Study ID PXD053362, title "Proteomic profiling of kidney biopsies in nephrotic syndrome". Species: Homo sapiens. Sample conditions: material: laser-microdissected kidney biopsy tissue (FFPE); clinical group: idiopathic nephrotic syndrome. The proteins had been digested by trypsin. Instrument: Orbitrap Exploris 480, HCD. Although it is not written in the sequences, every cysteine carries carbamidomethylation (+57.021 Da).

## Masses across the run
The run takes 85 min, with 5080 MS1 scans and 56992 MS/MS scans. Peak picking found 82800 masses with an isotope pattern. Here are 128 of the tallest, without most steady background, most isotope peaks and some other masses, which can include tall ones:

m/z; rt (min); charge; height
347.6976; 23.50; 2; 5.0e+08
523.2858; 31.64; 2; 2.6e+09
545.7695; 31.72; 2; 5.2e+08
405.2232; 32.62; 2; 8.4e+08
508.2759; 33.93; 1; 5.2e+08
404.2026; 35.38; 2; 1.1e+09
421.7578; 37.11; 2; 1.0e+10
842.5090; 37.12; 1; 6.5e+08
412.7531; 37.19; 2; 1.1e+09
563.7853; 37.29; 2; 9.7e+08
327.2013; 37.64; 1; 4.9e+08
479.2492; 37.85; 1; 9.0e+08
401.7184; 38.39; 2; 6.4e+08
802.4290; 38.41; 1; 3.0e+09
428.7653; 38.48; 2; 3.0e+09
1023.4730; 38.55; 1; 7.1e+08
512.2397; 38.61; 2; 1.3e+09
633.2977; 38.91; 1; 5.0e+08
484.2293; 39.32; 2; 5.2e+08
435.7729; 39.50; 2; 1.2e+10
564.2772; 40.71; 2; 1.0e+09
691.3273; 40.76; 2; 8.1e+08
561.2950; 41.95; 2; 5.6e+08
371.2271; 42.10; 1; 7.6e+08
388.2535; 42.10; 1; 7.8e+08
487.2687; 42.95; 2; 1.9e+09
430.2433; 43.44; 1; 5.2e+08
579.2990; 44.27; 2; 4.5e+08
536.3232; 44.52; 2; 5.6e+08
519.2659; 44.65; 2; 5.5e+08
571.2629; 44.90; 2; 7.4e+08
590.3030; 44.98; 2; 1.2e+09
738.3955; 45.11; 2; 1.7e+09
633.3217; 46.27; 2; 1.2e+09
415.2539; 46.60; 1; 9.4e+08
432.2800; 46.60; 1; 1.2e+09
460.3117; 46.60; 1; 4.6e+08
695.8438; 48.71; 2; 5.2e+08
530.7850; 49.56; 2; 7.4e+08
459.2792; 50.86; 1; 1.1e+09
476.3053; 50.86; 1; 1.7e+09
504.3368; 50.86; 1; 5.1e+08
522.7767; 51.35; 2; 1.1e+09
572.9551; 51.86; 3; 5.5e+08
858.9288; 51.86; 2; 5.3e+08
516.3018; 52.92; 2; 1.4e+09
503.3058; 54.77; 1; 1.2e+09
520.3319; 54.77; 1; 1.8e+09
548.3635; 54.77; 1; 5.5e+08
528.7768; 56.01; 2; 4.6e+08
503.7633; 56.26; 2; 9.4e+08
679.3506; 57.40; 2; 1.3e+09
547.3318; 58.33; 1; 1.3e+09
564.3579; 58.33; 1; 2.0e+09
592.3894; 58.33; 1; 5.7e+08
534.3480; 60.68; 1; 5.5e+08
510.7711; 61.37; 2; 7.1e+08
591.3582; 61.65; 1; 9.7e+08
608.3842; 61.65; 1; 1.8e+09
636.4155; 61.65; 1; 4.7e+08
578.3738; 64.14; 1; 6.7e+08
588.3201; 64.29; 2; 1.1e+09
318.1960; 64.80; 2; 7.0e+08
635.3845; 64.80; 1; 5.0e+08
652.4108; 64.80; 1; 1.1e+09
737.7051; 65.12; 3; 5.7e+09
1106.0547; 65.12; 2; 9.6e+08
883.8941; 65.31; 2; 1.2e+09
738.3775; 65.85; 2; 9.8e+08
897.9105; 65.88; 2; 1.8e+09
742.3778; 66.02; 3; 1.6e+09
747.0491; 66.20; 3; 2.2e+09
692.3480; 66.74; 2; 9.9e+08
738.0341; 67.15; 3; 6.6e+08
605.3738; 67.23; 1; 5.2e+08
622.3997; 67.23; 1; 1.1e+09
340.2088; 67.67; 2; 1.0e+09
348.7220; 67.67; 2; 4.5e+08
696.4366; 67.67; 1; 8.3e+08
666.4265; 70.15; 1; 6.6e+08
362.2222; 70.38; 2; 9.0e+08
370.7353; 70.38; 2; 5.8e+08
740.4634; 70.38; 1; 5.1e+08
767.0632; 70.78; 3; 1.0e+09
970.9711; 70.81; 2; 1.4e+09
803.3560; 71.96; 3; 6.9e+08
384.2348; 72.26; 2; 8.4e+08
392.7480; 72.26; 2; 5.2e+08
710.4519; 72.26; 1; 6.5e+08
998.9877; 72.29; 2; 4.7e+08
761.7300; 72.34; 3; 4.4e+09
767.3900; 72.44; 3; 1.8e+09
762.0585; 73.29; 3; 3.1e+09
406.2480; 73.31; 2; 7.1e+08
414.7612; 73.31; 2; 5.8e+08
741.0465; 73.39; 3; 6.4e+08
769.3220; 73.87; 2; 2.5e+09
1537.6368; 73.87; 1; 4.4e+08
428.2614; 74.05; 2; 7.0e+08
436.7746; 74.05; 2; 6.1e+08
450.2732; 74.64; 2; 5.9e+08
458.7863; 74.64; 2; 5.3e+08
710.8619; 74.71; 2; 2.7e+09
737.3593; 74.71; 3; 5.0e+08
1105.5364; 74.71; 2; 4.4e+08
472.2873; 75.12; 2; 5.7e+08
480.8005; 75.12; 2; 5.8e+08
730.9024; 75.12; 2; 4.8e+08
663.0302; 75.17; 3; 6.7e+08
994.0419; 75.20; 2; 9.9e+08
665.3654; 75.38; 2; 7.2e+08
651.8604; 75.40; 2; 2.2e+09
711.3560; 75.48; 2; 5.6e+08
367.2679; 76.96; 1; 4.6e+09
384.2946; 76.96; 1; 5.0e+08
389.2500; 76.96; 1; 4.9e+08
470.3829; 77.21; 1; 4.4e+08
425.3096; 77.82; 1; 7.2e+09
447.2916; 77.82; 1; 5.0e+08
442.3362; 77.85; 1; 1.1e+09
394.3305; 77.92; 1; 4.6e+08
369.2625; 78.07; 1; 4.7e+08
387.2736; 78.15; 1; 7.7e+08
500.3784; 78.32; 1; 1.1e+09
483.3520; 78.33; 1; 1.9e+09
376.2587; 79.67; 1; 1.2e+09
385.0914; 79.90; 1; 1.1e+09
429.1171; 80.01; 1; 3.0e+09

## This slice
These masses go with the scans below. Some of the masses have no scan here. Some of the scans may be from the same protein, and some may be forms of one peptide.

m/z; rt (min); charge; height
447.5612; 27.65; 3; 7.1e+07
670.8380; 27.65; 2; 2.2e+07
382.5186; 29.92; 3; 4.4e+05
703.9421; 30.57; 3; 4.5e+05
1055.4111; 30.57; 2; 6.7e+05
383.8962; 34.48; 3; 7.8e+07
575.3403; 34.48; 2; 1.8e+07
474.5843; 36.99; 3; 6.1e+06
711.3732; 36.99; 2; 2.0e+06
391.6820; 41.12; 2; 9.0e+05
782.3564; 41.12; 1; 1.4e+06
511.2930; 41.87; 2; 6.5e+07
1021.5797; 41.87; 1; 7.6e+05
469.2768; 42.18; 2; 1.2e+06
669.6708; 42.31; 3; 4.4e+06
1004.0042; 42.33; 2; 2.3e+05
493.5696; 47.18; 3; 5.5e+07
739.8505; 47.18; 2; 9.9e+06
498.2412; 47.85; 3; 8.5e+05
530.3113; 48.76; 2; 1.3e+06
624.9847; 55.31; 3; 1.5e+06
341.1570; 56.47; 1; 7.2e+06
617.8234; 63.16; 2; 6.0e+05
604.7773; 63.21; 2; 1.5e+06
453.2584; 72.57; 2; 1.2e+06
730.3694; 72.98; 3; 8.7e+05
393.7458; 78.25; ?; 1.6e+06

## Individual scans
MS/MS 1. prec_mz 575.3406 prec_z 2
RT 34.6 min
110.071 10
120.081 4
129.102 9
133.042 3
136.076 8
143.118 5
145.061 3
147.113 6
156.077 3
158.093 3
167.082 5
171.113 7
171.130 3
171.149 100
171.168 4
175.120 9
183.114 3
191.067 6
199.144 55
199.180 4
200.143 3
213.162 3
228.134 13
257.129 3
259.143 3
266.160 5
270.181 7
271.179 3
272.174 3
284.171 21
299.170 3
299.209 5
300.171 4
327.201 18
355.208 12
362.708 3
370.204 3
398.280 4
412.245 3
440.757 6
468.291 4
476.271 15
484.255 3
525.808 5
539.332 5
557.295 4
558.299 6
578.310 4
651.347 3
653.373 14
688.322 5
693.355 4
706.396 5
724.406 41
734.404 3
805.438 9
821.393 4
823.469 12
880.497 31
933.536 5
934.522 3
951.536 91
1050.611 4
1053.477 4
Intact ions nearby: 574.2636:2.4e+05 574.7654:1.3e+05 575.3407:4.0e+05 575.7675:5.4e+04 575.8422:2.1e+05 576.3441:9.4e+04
Fragment ions: 147.11 -> y(1)+ | 284.17 -> y(2)+ | 355.21 -> y(3)+ | 468.29 -> y(4)+ | 539.33 -> y(5)+ | 653.37 -> y(6)+ | 724.41 -> y(7)+ | 362.71 -> y(7)++ | 823.47 -> y(8)+ | 412.25 -> y(8)++ | 880.50 -> y(9)+ | 440.76 -> y(9)++ | 951.54 -> y(10)+ | 476.27 -> y(10)++ | 1050.61 -> y(11)+ | 525.81 -> y(11)++ | 199.14 -> b(2)+ | 270.18 -> b(3)+ | 327.20 -> b(4)+ | 129.10 -> y(1)-H2O+ | 266.16 -> y(2)-H2O+ | 934.52 -> y(10)-NH3+ | 171.15 -> a(2)+ | 299.21 -> a(4)+ | 143.12 -> internal VA-CO | 171.11 -> internal VA | 228.13 -> internal VAG | 299.17 -> internal NAL | 110.07 -> immonium H
Peptide: VVAGVANALAHK (confident, 99%)
Protein: Hemoglobin subunit beta (HBB, P68871) (or a close relative)

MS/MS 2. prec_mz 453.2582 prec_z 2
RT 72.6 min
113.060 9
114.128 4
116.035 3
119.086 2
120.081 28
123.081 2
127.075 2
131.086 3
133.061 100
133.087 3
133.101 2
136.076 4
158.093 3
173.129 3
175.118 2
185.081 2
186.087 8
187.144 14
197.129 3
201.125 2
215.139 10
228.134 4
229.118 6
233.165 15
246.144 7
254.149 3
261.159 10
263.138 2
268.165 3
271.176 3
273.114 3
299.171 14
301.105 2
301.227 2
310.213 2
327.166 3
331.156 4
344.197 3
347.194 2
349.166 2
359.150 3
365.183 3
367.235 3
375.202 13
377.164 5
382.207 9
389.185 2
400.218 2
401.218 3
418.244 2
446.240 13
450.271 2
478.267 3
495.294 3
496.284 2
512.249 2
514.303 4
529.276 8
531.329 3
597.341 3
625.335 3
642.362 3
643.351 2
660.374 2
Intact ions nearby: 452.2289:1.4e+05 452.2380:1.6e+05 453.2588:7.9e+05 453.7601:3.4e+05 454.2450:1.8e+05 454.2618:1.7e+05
Fragment ions: 133.06 -> y(1)+ | 246.14 -> y(2)+ | 347.19 -> y(3)+ | 261.16 -> b(2)+ | 375.20 -> b(3)+ | 446.24 -> b(4)+ | 660.37 -> b(6)+ | 116.04 -> y(1)-NH3+ | 228.13 -> y(2)-H2O+ | 229.12 -> y(2)-NH3+ | 642.36 -> b(6)-H2O+ | 233.17 -> a(2)+ | 418.24 -> a(4)+ | 158.09 -> internal NA-CO | 186.09 -> internal NA | 187.14 -> internal LT-CO | 197.13 -> internal LT-H2O | 215.14 -> internal LT | 299.17 -> internal LNA | 400.22 -> internal NALT | 120.08 -> immonium F
Peptide: FLNALTLN (confident, 99%)
Protein: 3-hydroxyisobutyryl-CoA hydrolase, mitochondrial (HIBCH, Q6NVY1)

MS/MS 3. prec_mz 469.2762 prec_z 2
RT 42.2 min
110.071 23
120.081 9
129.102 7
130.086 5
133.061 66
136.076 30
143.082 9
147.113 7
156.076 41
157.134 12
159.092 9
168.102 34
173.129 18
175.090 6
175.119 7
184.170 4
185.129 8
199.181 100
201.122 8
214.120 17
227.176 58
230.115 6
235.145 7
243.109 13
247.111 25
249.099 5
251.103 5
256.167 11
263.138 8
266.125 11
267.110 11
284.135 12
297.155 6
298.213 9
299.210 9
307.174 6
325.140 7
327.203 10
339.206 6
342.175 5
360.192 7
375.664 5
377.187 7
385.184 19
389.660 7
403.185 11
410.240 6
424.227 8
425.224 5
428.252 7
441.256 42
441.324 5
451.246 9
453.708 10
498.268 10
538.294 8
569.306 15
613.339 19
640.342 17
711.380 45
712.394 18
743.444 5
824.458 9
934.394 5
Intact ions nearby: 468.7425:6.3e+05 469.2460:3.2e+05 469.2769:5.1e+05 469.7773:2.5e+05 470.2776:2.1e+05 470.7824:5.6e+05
Fragment ions: 156.08 -> y(1)+ | 284.14 -> y(2)+ | 385.18 -> y(3)+ | 498.27 -> y(4)+ | 569.31 -> y(5)+ | 640.34 -> y(6)+ | 711.38 -> y(7)+ | 824.46 -> y(8)+ | 227.18 -> b(2)+ | 298.21 -> b(3)+ | 266.13 -> y(2)-H2O+ | 267.11 -> y(2)-NH3+ | 199.18 -> a(2)+ | 214.12 -> internal AAA | 256.17 -> internal LAA | 327.20 -> internal LAAA | 110.07 -> immonium H
Peptide: ILAAALTQH (confident, 99%)
Protein: Stomatin-like protein 2, mitochondrial (STOML2, Q9UJZ1)

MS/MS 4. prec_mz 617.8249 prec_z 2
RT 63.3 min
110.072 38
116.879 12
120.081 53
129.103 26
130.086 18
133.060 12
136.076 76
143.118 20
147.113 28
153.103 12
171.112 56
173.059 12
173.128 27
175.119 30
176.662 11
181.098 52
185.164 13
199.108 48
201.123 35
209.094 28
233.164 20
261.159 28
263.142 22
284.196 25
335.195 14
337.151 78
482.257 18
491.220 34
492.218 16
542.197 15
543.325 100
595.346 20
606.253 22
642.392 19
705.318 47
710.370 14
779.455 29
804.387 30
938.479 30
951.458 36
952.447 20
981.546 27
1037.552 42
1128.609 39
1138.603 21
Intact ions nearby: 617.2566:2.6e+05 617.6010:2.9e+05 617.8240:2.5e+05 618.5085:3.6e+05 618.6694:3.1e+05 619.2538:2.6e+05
Fragment ions: 175.12 -> y(1)+ | 491.22 -> y(4)+ | 606.25 -> y(5)+ | 705.32 -> y(6)+ | 804.39 -> y(7)+ | 951.46 -> y(8)+ | 171.11 -> b(2)+ | 284.20 -> b(3)+ | 153.10 -> b(2)-H2O+ | 143.12 -> a(2)+ | 120.08 -> immonium F
Peptide: GLIFVVDSNDR (confident, 99%)
Protein: ADP-ribosylation factor 1 (ARF1, P84077) (or a close relative)

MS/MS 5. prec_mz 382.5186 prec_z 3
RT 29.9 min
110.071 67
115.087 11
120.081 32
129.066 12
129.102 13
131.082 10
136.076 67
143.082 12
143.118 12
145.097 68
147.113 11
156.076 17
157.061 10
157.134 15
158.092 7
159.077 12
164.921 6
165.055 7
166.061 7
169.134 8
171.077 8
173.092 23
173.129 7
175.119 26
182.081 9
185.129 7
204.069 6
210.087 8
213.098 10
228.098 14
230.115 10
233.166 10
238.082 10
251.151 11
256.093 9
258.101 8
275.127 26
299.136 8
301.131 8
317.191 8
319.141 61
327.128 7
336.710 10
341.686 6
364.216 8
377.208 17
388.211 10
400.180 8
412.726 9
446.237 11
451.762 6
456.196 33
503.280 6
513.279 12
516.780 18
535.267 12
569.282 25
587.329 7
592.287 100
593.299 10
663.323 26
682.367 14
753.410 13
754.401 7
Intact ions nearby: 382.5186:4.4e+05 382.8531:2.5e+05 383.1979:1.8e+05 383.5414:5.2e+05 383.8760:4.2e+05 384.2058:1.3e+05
Fragment ions: 182.08 -> y(1)+ | 319.14 -> y(2)+ | 456.20 -> y(3)+ | 569.28 -> y(4)+ | 682.37 -> y(5)+ | 341.69 -> y(5)++ | 753.41 -> y(6)+ | 377.21 -> y(6)++ | 412.73 -> y(7)++ | 301.13 -> y(2)-H2O+ | 171.08 -> b(2)-CH4SO+ | 400.18 -> b(5)-CH4SO+ | 230.12 -> internal SAA | 388.21 -> internal IHH | 110.07 -> immonium H | 136.08 -> immonium Y
Peptide: M[Oxidation]SSAALIHHY (confident, 99%)
Protein: 4-hydroxy-2-oxoglutarate aldolase, mitochondrial (HOGA1, Q86XE5)

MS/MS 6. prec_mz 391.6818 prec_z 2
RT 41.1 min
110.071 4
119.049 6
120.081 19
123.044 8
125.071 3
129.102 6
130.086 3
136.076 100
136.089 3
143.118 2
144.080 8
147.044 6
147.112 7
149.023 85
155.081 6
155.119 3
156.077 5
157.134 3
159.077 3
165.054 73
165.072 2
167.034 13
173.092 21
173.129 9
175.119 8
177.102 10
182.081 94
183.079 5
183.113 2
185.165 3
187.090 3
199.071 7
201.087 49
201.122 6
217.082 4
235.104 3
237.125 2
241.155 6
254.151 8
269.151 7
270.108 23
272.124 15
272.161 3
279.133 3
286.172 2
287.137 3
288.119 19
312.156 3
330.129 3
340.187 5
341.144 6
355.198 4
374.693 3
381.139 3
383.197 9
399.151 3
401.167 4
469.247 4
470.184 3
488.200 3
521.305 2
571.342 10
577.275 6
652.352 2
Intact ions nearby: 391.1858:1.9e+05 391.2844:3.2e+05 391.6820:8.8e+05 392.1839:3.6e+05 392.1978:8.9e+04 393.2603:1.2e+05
Fragment ions: 182.08 -> y(1)+ | 201.09 -> b(2)+ | 272.12 -> b(3)+ | 401.17 -> b(4)+ | 488.20 -> b(5)+ | 183.08 -> b(2)-H2O+ | 470.18 -> b(5)-H2O+ | 173.09 -> a(2)+ | 270.11 -> internal AES-H2O | 288.12 -> internal AES | 330.13 -> internal EAE | 136.08 -> immonium Y
Peptide: AEAESLY (probable, 90%)
Protein: Keratin, type II cytoskeletal 1 (KRT1, P04264) (or a close relative), a common contaminant

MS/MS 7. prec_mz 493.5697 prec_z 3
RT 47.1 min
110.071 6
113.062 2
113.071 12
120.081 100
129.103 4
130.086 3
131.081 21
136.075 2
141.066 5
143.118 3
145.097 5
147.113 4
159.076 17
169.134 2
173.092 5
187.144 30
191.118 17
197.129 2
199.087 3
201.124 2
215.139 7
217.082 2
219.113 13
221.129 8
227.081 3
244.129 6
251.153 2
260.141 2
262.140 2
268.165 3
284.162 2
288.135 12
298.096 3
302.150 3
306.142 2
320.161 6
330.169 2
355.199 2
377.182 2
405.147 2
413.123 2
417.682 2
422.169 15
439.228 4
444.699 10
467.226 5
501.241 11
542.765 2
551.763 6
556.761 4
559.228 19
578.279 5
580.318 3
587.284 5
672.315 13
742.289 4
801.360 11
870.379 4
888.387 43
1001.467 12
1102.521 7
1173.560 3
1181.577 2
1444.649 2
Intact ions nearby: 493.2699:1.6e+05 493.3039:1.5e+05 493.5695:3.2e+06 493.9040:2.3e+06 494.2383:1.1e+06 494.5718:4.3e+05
Fragment ions: 147.11 -> y(1)+ | 262.14 -> y(2)+ | 422.17 -> y(3)+ | 559.23 -> y(4)+ | 672.32 -> y(5)+ | 801.36 -> y(6)+ | 888.39 -> y(7)+ | 444.70 -> y(7)++ | 1001.47 -> y(8)+ | 501.24 -> y(8)++ | 1102.52 -> y(9)+ | 551.76 -> y(9)++ | 1173.56 -> y(10)+ | 587.28 -> y(10)++ | 159.08 -> b(2)+ | 306.14 -> b(3)+ | 377.18 -> b(4)+ | 129.10 -> y(1)-H2O+ | 130.09 -> y(1)-NH3+ | 244.13 -> y(2)-H2O+ | 405.15 -> y(3)-NH3+ | 870.38 -> y(7)-H2O+ | 542.77 -> y(9)-H2O++ | 578.28 -> y(10)-H2O++ | 141.07 -> b(2)-H2O+ | 288.14 -> b(3)-H2O+ | 131.08 -> a(2)+ | 145.10 -> internal AT-CO | 173.09 -> internal AT | 187.14 -> internal TL-CO | 191.12 -> internal FA-CO | 197.13 -> internal TL-H2O | 201.12 -> internal LS | 215.14 -> internal TL | 217.08 -> internal SE | 219.11 -> internal FA | 298.10 -> internal HC | 302.15 -> internal TFA-H2O | 320.16 -> internal TFA | 330.17 -> internal LSE | 413.12 -> internal HCD | 467.23 -> internal SELH | 110.07 -> immonium H | 120.08 -> immonium F
Peptide: GTFATLSELHCDK (confident, 99%)
Protein: Hemoglobin subunit beta (HBB, P68871) (or a close relative)

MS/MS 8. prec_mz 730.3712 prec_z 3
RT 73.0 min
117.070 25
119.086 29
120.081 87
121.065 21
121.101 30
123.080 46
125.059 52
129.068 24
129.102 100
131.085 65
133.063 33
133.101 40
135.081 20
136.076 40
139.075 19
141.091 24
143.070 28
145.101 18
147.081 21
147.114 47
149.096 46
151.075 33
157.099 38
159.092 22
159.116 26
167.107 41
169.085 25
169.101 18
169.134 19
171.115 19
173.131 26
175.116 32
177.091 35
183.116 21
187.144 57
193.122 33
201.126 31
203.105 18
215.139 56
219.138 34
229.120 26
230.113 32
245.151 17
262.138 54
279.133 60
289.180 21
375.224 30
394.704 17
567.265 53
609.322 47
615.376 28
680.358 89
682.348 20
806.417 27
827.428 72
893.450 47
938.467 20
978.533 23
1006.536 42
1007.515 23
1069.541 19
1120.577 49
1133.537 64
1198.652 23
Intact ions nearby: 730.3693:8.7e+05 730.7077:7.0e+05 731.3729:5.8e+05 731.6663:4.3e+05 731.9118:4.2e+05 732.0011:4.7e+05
Fragment ions: 147.11 -> y(1)+ | 262.14 -> y(2)+ | 375.22 -> y(3)+ | 609.32 -> y(5)+ | 680.36 -> y(6)+ | 827.43 -> y(7)+ | 1069.54 -> y(9)+ | 806.42 -> b(6)+ | 893.45 -> b(7)+ | 1006.54 -> b(8)+ | 1120.58 -> b(9)+ | 129.10 -> y(1)-H2O+ | 938.47 -> y(8)-NH3+ | 394.70 -> b(6)-H2O++ | 978.53 -> a(8)+ | 120.08 -> immonium F
Peptide: EREQIKSLNNQFASFIDK with a sodium ion in place of a proton (+21.982 Da); the site is not settled (probable, 90%)
Protein: Keratin, type II cytoskeletal 1 (KRT1, P04264) (or a close relative), a common contaminant

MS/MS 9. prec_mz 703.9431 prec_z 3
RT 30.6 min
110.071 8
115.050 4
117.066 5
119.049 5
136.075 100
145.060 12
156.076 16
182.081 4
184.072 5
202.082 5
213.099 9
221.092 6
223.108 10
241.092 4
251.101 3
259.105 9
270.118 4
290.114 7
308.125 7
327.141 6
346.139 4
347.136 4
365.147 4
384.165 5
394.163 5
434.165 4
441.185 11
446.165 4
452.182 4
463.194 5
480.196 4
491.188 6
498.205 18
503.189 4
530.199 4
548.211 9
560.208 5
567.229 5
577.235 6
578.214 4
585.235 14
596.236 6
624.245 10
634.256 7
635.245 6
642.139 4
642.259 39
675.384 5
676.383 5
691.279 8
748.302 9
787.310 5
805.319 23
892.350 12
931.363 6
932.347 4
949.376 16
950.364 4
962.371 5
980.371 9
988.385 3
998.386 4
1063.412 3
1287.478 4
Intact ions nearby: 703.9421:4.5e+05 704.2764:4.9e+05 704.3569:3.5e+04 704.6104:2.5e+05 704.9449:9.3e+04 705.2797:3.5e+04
Fragment ions: 156.08 -> y(1)+ | 213.10 -> y(2)+ | 270.12 -> y(3)+ | 327.14 -> y(4)+ | 384.17 -> y(5)+ | 441.19 -> y(6)+ | 221.09 -> y(6)++ | 498.21 -> y(7)+ | 585.24 -> y(8)+ | 642.26 -> y(9)+ | 805.32 -> y(10)+ | 892.35 -> y(11)+ | 949.38 -> y(12)+ | 1063.41 -> y(14)+ | 145.06 -> b(2)+ | 308.13 -> b(3)+ | 365.15 -> b(4)+ | 452.18 -> b(5)+ | 567.23 -> y(8)-H2O+ | 624.25 -> y(9)-H2O+ | 787.31 -> y(10)-H2O+ | 394.16 -> y(10)-H2O++ | 931.36 -> y(12)-H2O+ | 988.39 -> y(13)-H2O+ | 290.11 -> b(3)-H2O+ | 347.14 -> b(4)-H2O+ | 434.17 -> b(5)-H2O+ | 491.19 -> b(6)-H2O+ | 548.21 -> b(7)-H2O+ | 635.25 -> b(8)-H2O+ | 1287.48 -> b(16)-H2O+ | 117.07 -> a(2)+ | 115.05 -> internal GG | 184.07 -> internal GSG-H2O | 202.08 -> internal GSG | 223.11 -> internal SY-CO | 251.10 -> internal SY | 259.11 -> internal GSGG | 110.07 -> immonium H | 136.08 -> immonium Y
Peptide: GSYGSGGSSYGSGGGSYGSGGGGGGH (confident, 99%)
Protein: Keratin, type II cytoskeletal 1 (KRT1, P04264) (or a close relative), a common contaminant

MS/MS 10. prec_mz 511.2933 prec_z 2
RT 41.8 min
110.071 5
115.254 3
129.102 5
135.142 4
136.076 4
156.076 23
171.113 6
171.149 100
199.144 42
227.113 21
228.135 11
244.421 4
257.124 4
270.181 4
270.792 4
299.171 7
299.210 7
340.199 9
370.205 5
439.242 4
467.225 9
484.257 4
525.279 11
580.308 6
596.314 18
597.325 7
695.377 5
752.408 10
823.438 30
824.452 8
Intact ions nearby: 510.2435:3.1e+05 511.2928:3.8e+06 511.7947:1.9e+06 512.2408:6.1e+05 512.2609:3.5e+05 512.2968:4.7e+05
Compared with scan 1, this peptide measures about 128.09 Da lighter. Shared peaks include that scan's b(2)+ and b(3)+. Moved by the same mass: scan 1's y(2)+ to 156.08 (y(1)+ here), y(3)+ to 227.11 (y(2)+ here), y(4)+ to 340.20 (y(3)+ here), y(6)+ to 525.28 (y(5)+ here), y(7)+ to 596.31 (y(6)+ here).
Fragment ions: 156.08 -> y(1)+ | 227.11 -> y(2)+ | 340.20 -> y(3)+ | 525.28 -> y(5)+ | 596.31 -> y(6)+ | 695.38 -> y(7)+ | 752.41 -> y(8)+ | 823.44 -> y(9)+ | 199.14 -> b(2)+ | 270.18 -> b(3)+ | 171.15 -> a(2)+ | 171.11 -> internal VA | 228.14 -> internal VAG | 257.12 -> internal ANA | 299.17 -> internal NAL | 370.21 -> internal ANAL | 110.07 -> immonium H
Peptide: VVAGVANALAH (confident, 99%)
Protein: Hemoglobin subunit beta (HBB, P68871) (or a close relative)

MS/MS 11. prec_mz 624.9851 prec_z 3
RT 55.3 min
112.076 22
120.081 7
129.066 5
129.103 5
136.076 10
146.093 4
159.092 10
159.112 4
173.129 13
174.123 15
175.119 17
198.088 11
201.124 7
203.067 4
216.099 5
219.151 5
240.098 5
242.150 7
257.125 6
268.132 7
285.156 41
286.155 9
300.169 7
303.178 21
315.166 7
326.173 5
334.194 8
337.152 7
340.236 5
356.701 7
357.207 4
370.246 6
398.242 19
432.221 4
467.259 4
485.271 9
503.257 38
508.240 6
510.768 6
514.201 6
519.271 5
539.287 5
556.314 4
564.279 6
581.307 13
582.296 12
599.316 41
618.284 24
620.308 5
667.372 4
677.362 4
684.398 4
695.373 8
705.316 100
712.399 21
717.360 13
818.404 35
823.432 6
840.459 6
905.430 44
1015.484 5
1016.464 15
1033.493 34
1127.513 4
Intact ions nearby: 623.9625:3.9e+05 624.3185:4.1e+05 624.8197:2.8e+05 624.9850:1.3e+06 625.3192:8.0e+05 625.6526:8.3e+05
Fragment ions: 175.12 -> y(1)+ | 303.18 -> y(2)+ | 432.22 -> y(3)+ | 503.26 -> y(4)+ | 618.28 -> y(5)+ | 705.32 -> y(6)+ | 818.40 -> y(7)+ | 905.43 -> y(8)+ | 1033.49 -> y(9)+ | 285.16 -> b(2)+ | 398.24 -> b(3)+ | 485.27 -> b(4)+ | 599.32 -> b(5)+ | 712.40 -> b(6)+ | 356.70 -> b(6)++ | 840.46 -> b(7)+ | 1015.48 -> y(9)-H2O+ | 1016.46 -> y(9)-NH3+ | 508.24 -> y(9)-H2O++ | 268.13 -> b(2)-NH3+ | 467.26 -> b(4)-H2O+ | 581.31 -> b(5)-H2O+ | 695.37 -> b(6)-NH3+ | 823.43 -> b(7)-NH3+ | 519.27 -> b(9)-H2O++ | 129.10 -> a(1)+ | 370.25 -> a(3)+ | 173.13 -> internal IS-CO | 198.09 -> internal QS-H2O | 201.12 -> internal IS | 203.07 -> internal SD | 216.10 -> internal QS | 242.15 -> internal QI | 257.13 -> internal QQ | 315.17 -> internal ISN
Peptide: K[Formyl]QISNLQQSISDAEQR (possible, 50%); alternatively [Formyl]-KQISNLQQSISDAEQR (possible, 40%)
Localization is not certain.
Protein: Keratin, type II cytoskeletal 1 (KRT1, P04264) (or a close relative), a common contaminant

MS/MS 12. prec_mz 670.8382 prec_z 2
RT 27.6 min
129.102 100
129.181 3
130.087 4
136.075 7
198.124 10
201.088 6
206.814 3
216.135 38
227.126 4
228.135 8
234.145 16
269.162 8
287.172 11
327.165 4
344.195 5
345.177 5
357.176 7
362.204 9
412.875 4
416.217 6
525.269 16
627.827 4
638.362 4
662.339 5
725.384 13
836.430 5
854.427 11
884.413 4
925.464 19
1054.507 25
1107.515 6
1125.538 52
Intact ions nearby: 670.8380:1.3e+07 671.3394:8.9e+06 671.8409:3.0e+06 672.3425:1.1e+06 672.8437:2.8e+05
Fragment ions: 234.15 -> y(2)+ | 362.20 -> y(3)+ | 525.27 -> y(4)+ | 725.38 -> y(6)+ | 854.43 -> y(7)+ | 925.46 -> y(8)+ | 1054.51 -> y(9)+ | 1125.54 -> y(10)+ | 216.14 -> b(2)+ | 287.17 -> b(3)+ | 416.22 -> b(4)+ | 129.10 -> y(1)-H2O+ | 130.09 -> y(1)-NH3+ | 344.20 -> y(3)-H2O+ | 345.18 -> y(3)-NH3+ | 198.12 -> b(2)-H2O+ | 269.16 -> b(3)-H2O+ | 201.09 -> internal AE | 136.08 -> immonium Y
Peptide: SKAEAESLYQSK (confident, 99%)
Protein: Keratin, type II cytoskeletal 1 (KRT1, P04264) (or a close relative), a common contaminant

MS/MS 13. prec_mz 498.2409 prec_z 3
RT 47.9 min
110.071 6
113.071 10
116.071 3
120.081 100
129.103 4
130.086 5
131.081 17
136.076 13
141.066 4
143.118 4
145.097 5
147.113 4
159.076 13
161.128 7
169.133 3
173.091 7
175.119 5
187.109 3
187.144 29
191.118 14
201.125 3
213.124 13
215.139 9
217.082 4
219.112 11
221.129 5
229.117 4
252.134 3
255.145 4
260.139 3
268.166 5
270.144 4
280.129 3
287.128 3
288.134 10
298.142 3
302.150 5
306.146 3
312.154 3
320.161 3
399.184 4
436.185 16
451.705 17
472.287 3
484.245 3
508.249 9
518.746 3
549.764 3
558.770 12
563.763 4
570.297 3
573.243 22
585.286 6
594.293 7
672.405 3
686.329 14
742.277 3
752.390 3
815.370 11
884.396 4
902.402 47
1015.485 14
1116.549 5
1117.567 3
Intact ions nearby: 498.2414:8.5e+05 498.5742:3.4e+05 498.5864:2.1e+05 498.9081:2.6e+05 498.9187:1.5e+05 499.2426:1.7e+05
Fragment ions: none made
Peptide: not identified

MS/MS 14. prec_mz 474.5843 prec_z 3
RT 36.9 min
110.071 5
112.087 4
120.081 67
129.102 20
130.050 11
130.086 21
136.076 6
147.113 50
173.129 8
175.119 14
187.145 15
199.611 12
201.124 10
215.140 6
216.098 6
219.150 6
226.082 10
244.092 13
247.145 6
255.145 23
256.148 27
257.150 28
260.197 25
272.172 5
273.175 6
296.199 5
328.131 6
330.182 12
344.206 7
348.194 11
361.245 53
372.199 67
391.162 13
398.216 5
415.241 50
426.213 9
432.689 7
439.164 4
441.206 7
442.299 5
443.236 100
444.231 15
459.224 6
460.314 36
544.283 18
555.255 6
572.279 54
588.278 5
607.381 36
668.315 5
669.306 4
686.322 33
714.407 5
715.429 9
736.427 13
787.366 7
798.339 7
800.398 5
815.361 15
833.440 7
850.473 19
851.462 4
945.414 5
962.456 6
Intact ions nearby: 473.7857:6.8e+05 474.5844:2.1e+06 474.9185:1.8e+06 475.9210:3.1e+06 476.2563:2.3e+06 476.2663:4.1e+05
Fragment ions: 147.11 -> y(1)+ | 260.20 -> y(2)+ | 361.25 -> y(3)+ | 460.31 -> y(4)+ | 607.38 -> y(5)+ | 736.43 -> y(6)+ | 850.47 -> y(7)+ | 372.20 -> b(3)+ | 443.24 -> b(4)+ | 572.28 -> b(5)+ | 686.32 -> b(6)+ | 815.36 -> b(7)+ | 129.10 -> y(1)-H2O+ | 130.09 -> y(1)-NH3+ | 442.30 -> y(4)-H2O+ | 833.44 -> y(7)-NH3+ | 426.21 -> b(4)-NH3+ | 555.26 -> b(5)-NH3+ | 668.32 -> b(6)-H2O+ | 798.34 -> b(7)-NH3+ | 945.41 -> b(8)-NH3+ | 344.21 -> a(3)+ | 415.24 -> a(4)+ | 544.28 -> a(5)+ | 787.37 -> a(7)+ | 173.13 -> internal VT-CO | 187.15 -> internal TI-CO | 201.12 -> internal VT | 215.14 -> internal TI | 216.10 -> internal TN | 219.15 -> internal FV-CO | 226.08 -> internal EN-H2O | 244.09 -> internal EN | 247.15 -> internal FV | 330.18 -> internal FVT-H2O | 348.19 -> internal FVT | 391.16 -> internal NEF | 112.09 -> immonium R-NH3 | 120.08 -> immonium F
Peptide: RTNAENEFVTIK (confident, 99%)
Protein: Keratin, type II cytoskeletal 1 (KRT1, P04264) (or a close relative), a common contaminant

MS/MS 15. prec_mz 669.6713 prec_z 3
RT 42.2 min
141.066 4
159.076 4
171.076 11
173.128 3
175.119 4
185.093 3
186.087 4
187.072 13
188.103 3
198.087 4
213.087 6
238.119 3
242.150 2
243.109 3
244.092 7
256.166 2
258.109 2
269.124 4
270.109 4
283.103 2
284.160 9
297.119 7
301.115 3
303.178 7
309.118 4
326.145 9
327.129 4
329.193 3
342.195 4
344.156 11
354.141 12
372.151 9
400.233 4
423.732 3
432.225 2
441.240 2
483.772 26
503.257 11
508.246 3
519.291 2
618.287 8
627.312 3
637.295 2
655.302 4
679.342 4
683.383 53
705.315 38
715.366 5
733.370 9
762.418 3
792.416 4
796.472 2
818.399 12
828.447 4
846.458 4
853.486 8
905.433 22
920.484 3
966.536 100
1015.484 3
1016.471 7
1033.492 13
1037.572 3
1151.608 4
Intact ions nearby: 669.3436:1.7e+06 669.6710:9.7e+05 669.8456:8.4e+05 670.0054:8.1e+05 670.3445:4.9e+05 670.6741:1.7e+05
Fragment ions: 175.12 -> y(1)+ | 303.18 -> y(2)+ | 432.23 -> y(3)+ | 503.26 -> y(4)+ | 618.29 -> y(5)+ | 705.32 -> y(6)+ | 818.40 -> y(7)+ | 905.43 -> y(8)+ | 1033.49 -> y(9)+ | 733.37 -> b(5)+ | 846.46 -> b(6)+ | 423.73 -> b(6)++ | 344.16 -> y(6)-H2O++ | 1015.48 -> y(9)-H2O+ | 1016.47 -> y(9)-NH3+ | 508.25 -> y(9)-H2O++ | 715.37 -> b(5)-H2O+ | 828.45 -> b(6)-H2O+
Peptide: K[Hex]QISNLQQSISDAEQR (probable, 90%)
Protein: Keratin, type II cytoskeletal 1 (KRT1, P04264) (or a close relative), a common contaminant

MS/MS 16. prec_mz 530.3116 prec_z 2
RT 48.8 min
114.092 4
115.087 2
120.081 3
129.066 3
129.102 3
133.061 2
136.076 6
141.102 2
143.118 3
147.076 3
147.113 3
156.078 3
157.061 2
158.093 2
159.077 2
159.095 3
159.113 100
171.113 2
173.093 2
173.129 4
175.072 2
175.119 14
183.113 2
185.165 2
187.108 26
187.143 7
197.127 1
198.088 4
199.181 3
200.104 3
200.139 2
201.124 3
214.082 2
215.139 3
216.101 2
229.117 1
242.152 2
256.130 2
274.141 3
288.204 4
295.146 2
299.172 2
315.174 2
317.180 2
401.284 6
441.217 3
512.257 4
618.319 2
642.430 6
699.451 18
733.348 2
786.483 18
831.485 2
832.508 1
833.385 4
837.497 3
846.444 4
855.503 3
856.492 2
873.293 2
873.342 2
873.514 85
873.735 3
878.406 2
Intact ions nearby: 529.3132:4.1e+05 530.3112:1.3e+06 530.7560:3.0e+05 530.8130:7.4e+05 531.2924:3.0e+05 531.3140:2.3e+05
Fragment ions: 175.12 -> y(1)+ | 288.20 -> y(2)+ | 401.28 -> y(3)+ | 642.43 -> y(5)+ | 699.45 -> y(6)+ | 786.48 -> y(7)+ | 873.51 -> y(8)+ | 187.11 -> b(2)+ | 274.14 -> b(3)+ | 158.09 -> y(1)-NH3+ | 855.50 -> y(8)-H2O+ | 856.49 -> y(8)-NH3+ | 256.13 -> b(3)-H2O+ | 159.11 -> a(2)+ | 143.12 -> internal GI-CO | 147.08 -> internal SS-CO | 157.06 -> internal SS-H2O | 171.11 -> internal GI | 175.07 -> internal SS | 242.15 -> internal IQ | 299.17 -> internal GIQ
Peptide: SVSSGIQLIR (confident, 99%)
Protein: Alanine aminotransferase 1 (GPT, P24298)

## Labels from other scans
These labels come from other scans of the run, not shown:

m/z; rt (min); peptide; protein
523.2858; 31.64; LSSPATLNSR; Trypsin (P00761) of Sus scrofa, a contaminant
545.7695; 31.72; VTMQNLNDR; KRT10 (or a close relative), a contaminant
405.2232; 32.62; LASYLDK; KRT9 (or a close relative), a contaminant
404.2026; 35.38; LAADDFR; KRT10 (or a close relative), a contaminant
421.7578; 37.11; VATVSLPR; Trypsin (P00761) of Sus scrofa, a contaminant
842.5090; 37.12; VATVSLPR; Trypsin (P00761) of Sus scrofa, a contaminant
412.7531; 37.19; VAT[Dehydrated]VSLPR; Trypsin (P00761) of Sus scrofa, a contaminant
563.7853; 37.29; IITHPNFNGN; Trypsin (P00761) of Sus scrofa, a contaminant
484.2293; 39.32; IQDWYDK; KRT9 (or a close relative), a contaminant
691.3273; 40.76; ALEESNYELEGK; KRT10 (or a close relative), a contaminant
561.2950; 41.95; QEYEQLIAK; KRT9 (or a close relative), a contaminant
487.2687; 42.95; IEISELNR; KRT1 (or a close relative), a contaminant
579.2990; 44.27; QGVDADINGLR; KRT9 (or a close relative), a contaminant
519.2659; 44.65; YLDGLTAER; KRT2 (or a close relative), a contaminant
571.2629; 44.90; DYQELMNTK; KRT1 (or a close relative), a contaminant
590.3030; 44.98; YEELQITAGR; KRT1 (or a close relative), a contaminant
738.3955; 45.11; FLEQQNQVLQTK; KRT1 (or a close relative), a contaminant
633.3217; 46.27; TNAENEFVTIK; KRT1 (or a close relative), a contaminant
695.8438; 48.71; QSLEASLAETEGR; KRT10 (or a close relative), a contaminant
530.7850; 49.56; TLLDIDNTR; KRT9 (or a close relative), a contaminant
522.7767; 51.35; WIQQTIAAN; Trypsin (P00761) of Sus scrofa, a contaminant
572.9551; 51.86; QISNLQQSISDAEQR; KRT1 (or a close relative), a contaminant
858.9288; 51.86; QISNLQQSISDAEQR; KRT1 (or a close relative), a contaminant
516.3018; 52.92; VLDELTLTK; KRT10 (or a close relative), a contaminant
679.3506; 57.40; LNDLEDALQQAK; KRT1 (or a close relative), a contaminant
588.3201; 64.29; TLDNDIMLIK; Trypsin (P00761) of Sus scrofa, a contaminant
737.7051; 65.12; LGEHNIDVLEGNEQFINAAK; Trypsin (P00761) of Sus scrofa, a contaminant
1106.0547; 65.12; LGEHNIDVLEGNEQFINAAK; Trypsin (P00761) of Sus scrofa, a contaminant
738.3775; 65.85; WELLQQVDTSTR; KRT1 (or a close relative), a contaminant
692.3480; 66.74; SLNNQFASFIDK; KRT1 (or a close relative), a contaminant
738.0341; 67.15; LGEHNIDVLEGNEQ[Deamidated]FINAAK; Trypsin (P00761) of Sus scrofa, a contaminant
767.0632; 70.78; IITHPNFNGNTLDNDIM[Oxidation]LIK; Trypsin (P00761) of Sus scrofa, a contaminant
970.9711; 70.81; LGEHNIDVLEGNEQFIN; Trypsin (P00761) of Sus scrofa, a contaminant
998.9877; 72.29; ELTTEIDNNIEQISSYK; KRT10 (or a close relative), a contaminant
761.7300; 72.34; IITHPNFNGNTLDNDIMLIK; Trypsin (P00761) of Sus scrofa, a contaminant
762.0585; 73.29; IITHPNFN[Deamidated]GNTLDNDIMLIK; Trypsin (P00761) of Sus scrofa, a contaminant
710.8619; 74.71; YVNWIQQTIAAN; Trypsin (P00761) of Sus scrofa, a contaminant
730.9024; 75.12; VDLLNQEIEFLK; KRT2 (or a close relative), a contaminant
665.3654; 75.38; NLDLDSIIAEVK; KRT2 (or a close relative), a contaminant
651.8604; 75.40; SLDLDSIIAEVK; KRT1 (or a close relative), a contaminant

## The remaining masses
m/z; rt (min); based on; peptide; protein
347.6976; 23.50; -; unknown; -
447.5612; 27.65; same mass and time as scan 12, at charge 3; SKAEAESLYQSK; KRT1 (or a close relative), a contaminant
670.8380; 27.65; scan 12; SKAEAESLYQSK; KRT1 (or a close relative), a contaminant
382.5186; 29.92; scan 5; M[Oxidation]SSAALIHHY; HOGA1
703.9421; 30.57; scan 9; GSYGSGGSSYGSGGGSYGSGGGGGGH; KRT1 (or a close relative), a contaminant
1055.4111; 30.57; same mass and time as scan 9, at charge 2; GSYGSGGSSYGSGGGSYGSGGGGGGH; KRT1 (or a close relative), a contaminant
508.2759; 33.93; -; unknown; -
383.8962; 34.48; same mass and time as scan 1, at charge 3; VVAGVANALAHK; HBB (or a close relative)
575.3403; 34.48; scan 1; VVAGVANALAHK; HBB (or a close relative)
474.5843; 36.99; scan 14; RTNAENEFVTIK; KRT1 (or a close relative), a contaminant
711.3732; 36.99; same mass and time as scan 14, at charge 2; RTNAENEFVTIK; KRT1 (or a close relative), a contaminant
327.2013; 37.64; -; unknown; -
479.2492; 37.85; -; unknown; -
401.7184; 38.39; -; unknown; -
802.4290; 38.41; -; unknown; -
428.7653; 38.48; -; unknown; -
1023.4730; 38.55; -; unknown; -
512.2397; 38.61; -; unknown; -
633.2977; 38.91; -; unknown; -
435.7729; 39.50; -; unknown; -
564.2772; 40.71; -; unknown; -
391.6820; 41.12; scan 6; AEAESLY; KRT1 (or a close relative), a contaminant
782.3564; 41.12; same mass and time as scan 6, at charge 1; AEAESLY; KRT1 (or a close relative), a contaminant
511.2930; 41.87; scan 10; VVAGVANALAH; HBB (or a close relative)
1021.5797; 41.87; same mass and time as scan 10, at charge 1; VVAGVANALAH; HBB (or a close relative)
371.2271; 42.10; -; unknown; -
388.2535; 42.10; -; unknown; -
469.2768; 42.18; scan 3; ILAAALTQH; STOML2
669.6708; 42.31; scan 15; K[Hex]QISNLQQSISDAEQR; KRT1 (or a close relative), a contaminant
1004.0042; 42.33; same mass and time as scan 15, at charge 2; K[Hex]QISNLQQSISDAEQR; KRT1 (or a close relative), a contaminant
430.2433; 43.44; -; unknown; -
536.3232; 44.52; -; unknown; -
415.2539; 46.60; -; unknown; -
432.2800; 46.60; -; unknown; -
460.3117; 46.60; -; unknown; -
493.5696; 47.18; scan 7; GTFATLSELHCDK; HBB (or a close relative)
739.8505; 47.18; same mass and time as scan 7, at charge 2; GTFATLSELHCDK; HBB (or a close relative)
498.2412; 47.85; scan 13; unknown; -
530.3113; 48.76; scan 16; SVSSGIQLIR; GPT
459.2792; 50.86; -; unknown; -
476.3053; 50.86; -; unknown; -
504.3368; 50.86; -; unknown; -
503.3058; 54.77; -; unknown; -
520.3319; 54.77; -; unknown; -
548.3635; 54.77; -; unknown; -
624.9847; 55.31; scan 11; K[Formyl]QISNLQQSISDAEQR (site uncertain); KRT1 (or a close relative), a contaminant
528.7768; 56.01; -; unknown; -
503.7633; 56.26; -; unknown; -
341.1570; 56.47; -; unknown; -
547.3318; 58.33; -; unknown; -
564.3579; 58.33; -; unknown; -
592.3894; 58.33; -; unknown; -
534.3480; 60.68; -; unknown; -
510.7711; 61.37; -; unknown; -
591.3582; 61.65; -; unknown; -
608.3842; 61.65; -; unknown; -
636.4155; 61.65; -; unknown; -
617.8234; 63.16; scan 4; GLIFVVDSNDR; ARF1 (or a close relative)
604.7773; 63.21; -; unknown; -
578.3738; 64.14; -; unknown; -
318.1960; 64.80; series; likely an ethoxylated polymer, in a series with steps of C2H4O; -
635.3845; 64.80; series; likely an ethoxylated polymer, in a series with steps of C2H4O; -
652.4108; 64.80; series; likely an ethoxylated polymer, in a series with steps of C2H4O; -
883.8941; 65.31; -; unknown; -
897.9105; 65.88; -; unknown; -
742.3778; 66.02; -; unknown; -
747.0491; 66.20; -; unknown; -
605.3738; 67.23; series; likely an ethoxylated polymer, in a series with steps of C2H4O; -
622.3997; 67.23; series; likely an ethoxylated polymer, in a series with steps of C2H4O; -
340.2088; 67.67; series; likely an ethoxylated polymer, in a series with steps of C2H4O; -
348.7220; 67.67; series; likely an ethoxylated polymer, in a series with steps of C2H4O; -
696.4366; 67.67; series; likely an ethoxylated polymer, in a series with steps of C2H4O; -
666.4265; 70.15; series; likely an ethoxylated polymer, in a series with steps of C2H4O; -
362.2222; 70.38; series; likely an ethoxylated polymer, in a series with steps of C2H4O; -
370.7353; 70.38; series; likely an ethoxylated polymer, in a series with steps of C2H4O; -
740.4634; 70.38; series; likely an ethoxylated polymer, in a series with steps of C2H4O; -
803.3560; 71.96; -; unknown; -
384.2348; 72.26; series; likely an ethoxylated polymer, in a series with steps of C2H4O; -
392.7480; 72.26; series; likely an ethoxylated polymer, in a series with steps of C2H4O; -
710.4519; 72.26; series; likely an ethoxylated polymer, in a series with steps of C2H4O; -
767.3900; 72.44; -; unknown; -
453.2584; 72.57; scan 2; FLNALTLN; HIBCH
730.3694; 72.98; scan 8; EREQIKSLNNQFASFIDK with a sodium ion in place of a proton (+21.982 Da) (unlocalised); KRT1 (or a close relative), a contaminant
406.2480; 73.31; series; likely an ethoxylated polymer, in a series with steps of C2H4O; -
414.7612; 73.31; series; likely an ethoxylated polymer, in a series with steps of C2H4O; -
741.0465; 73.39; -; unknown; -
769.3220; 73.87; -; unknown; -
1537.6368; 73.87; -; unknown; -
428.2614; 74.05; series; likely an ethoxylated polymer, in a series with steps of C2H4O; -
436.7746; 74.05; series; likely an ethoxylated polymer, in a series with steps of C2H4O; -
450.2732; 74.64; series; likely an ethoxylated polymer, in a series with steps of C2H4O; -
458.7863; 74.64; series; likely an ethoxylated polymer, in a series with steps of C2H4O; -
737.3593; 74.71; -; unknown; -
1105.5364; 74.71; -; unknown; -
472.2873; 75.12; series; likely an ethoxylated polymer, in a series with steps of C2H4O; -
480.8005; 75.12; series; likely an ethoxylated polymer, in a series with steps of C2H4O; -
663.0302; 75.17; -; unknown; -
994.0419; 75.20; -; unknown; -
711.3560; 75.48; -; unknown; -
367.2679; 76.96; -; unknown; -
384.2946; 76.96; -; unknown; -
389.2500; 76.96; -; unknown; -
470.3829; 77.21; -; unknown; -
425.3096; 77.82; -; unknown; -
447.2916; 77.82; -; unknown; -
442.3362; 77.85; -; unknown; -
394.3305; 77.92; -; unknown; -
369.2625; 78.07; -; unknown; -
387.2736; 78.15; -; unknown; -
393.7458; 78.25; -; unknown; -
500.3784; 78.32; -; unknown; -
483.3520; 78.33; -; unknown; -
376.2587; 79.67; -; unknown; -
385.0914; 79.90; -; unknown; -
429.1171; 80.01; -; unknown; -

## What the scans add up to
- Scans 1, 7 and 10: 3 peptides of Hemoglobin subunit beta (HBB, P68871). These scans cover residues 84-96 and 134-145 of its 147 residues. 2 of the peptides could also come from a close relative.
- Scans 6, 8, 9, 11, 12, 14 and 15: 6 peptides of Keratin, type II cytoskeletal 1 (KRT1, P04264), a common contaminant. These scans cover residues 180-197, 277-288, 365-376, 417-432 and 550-575 of its 644 residues.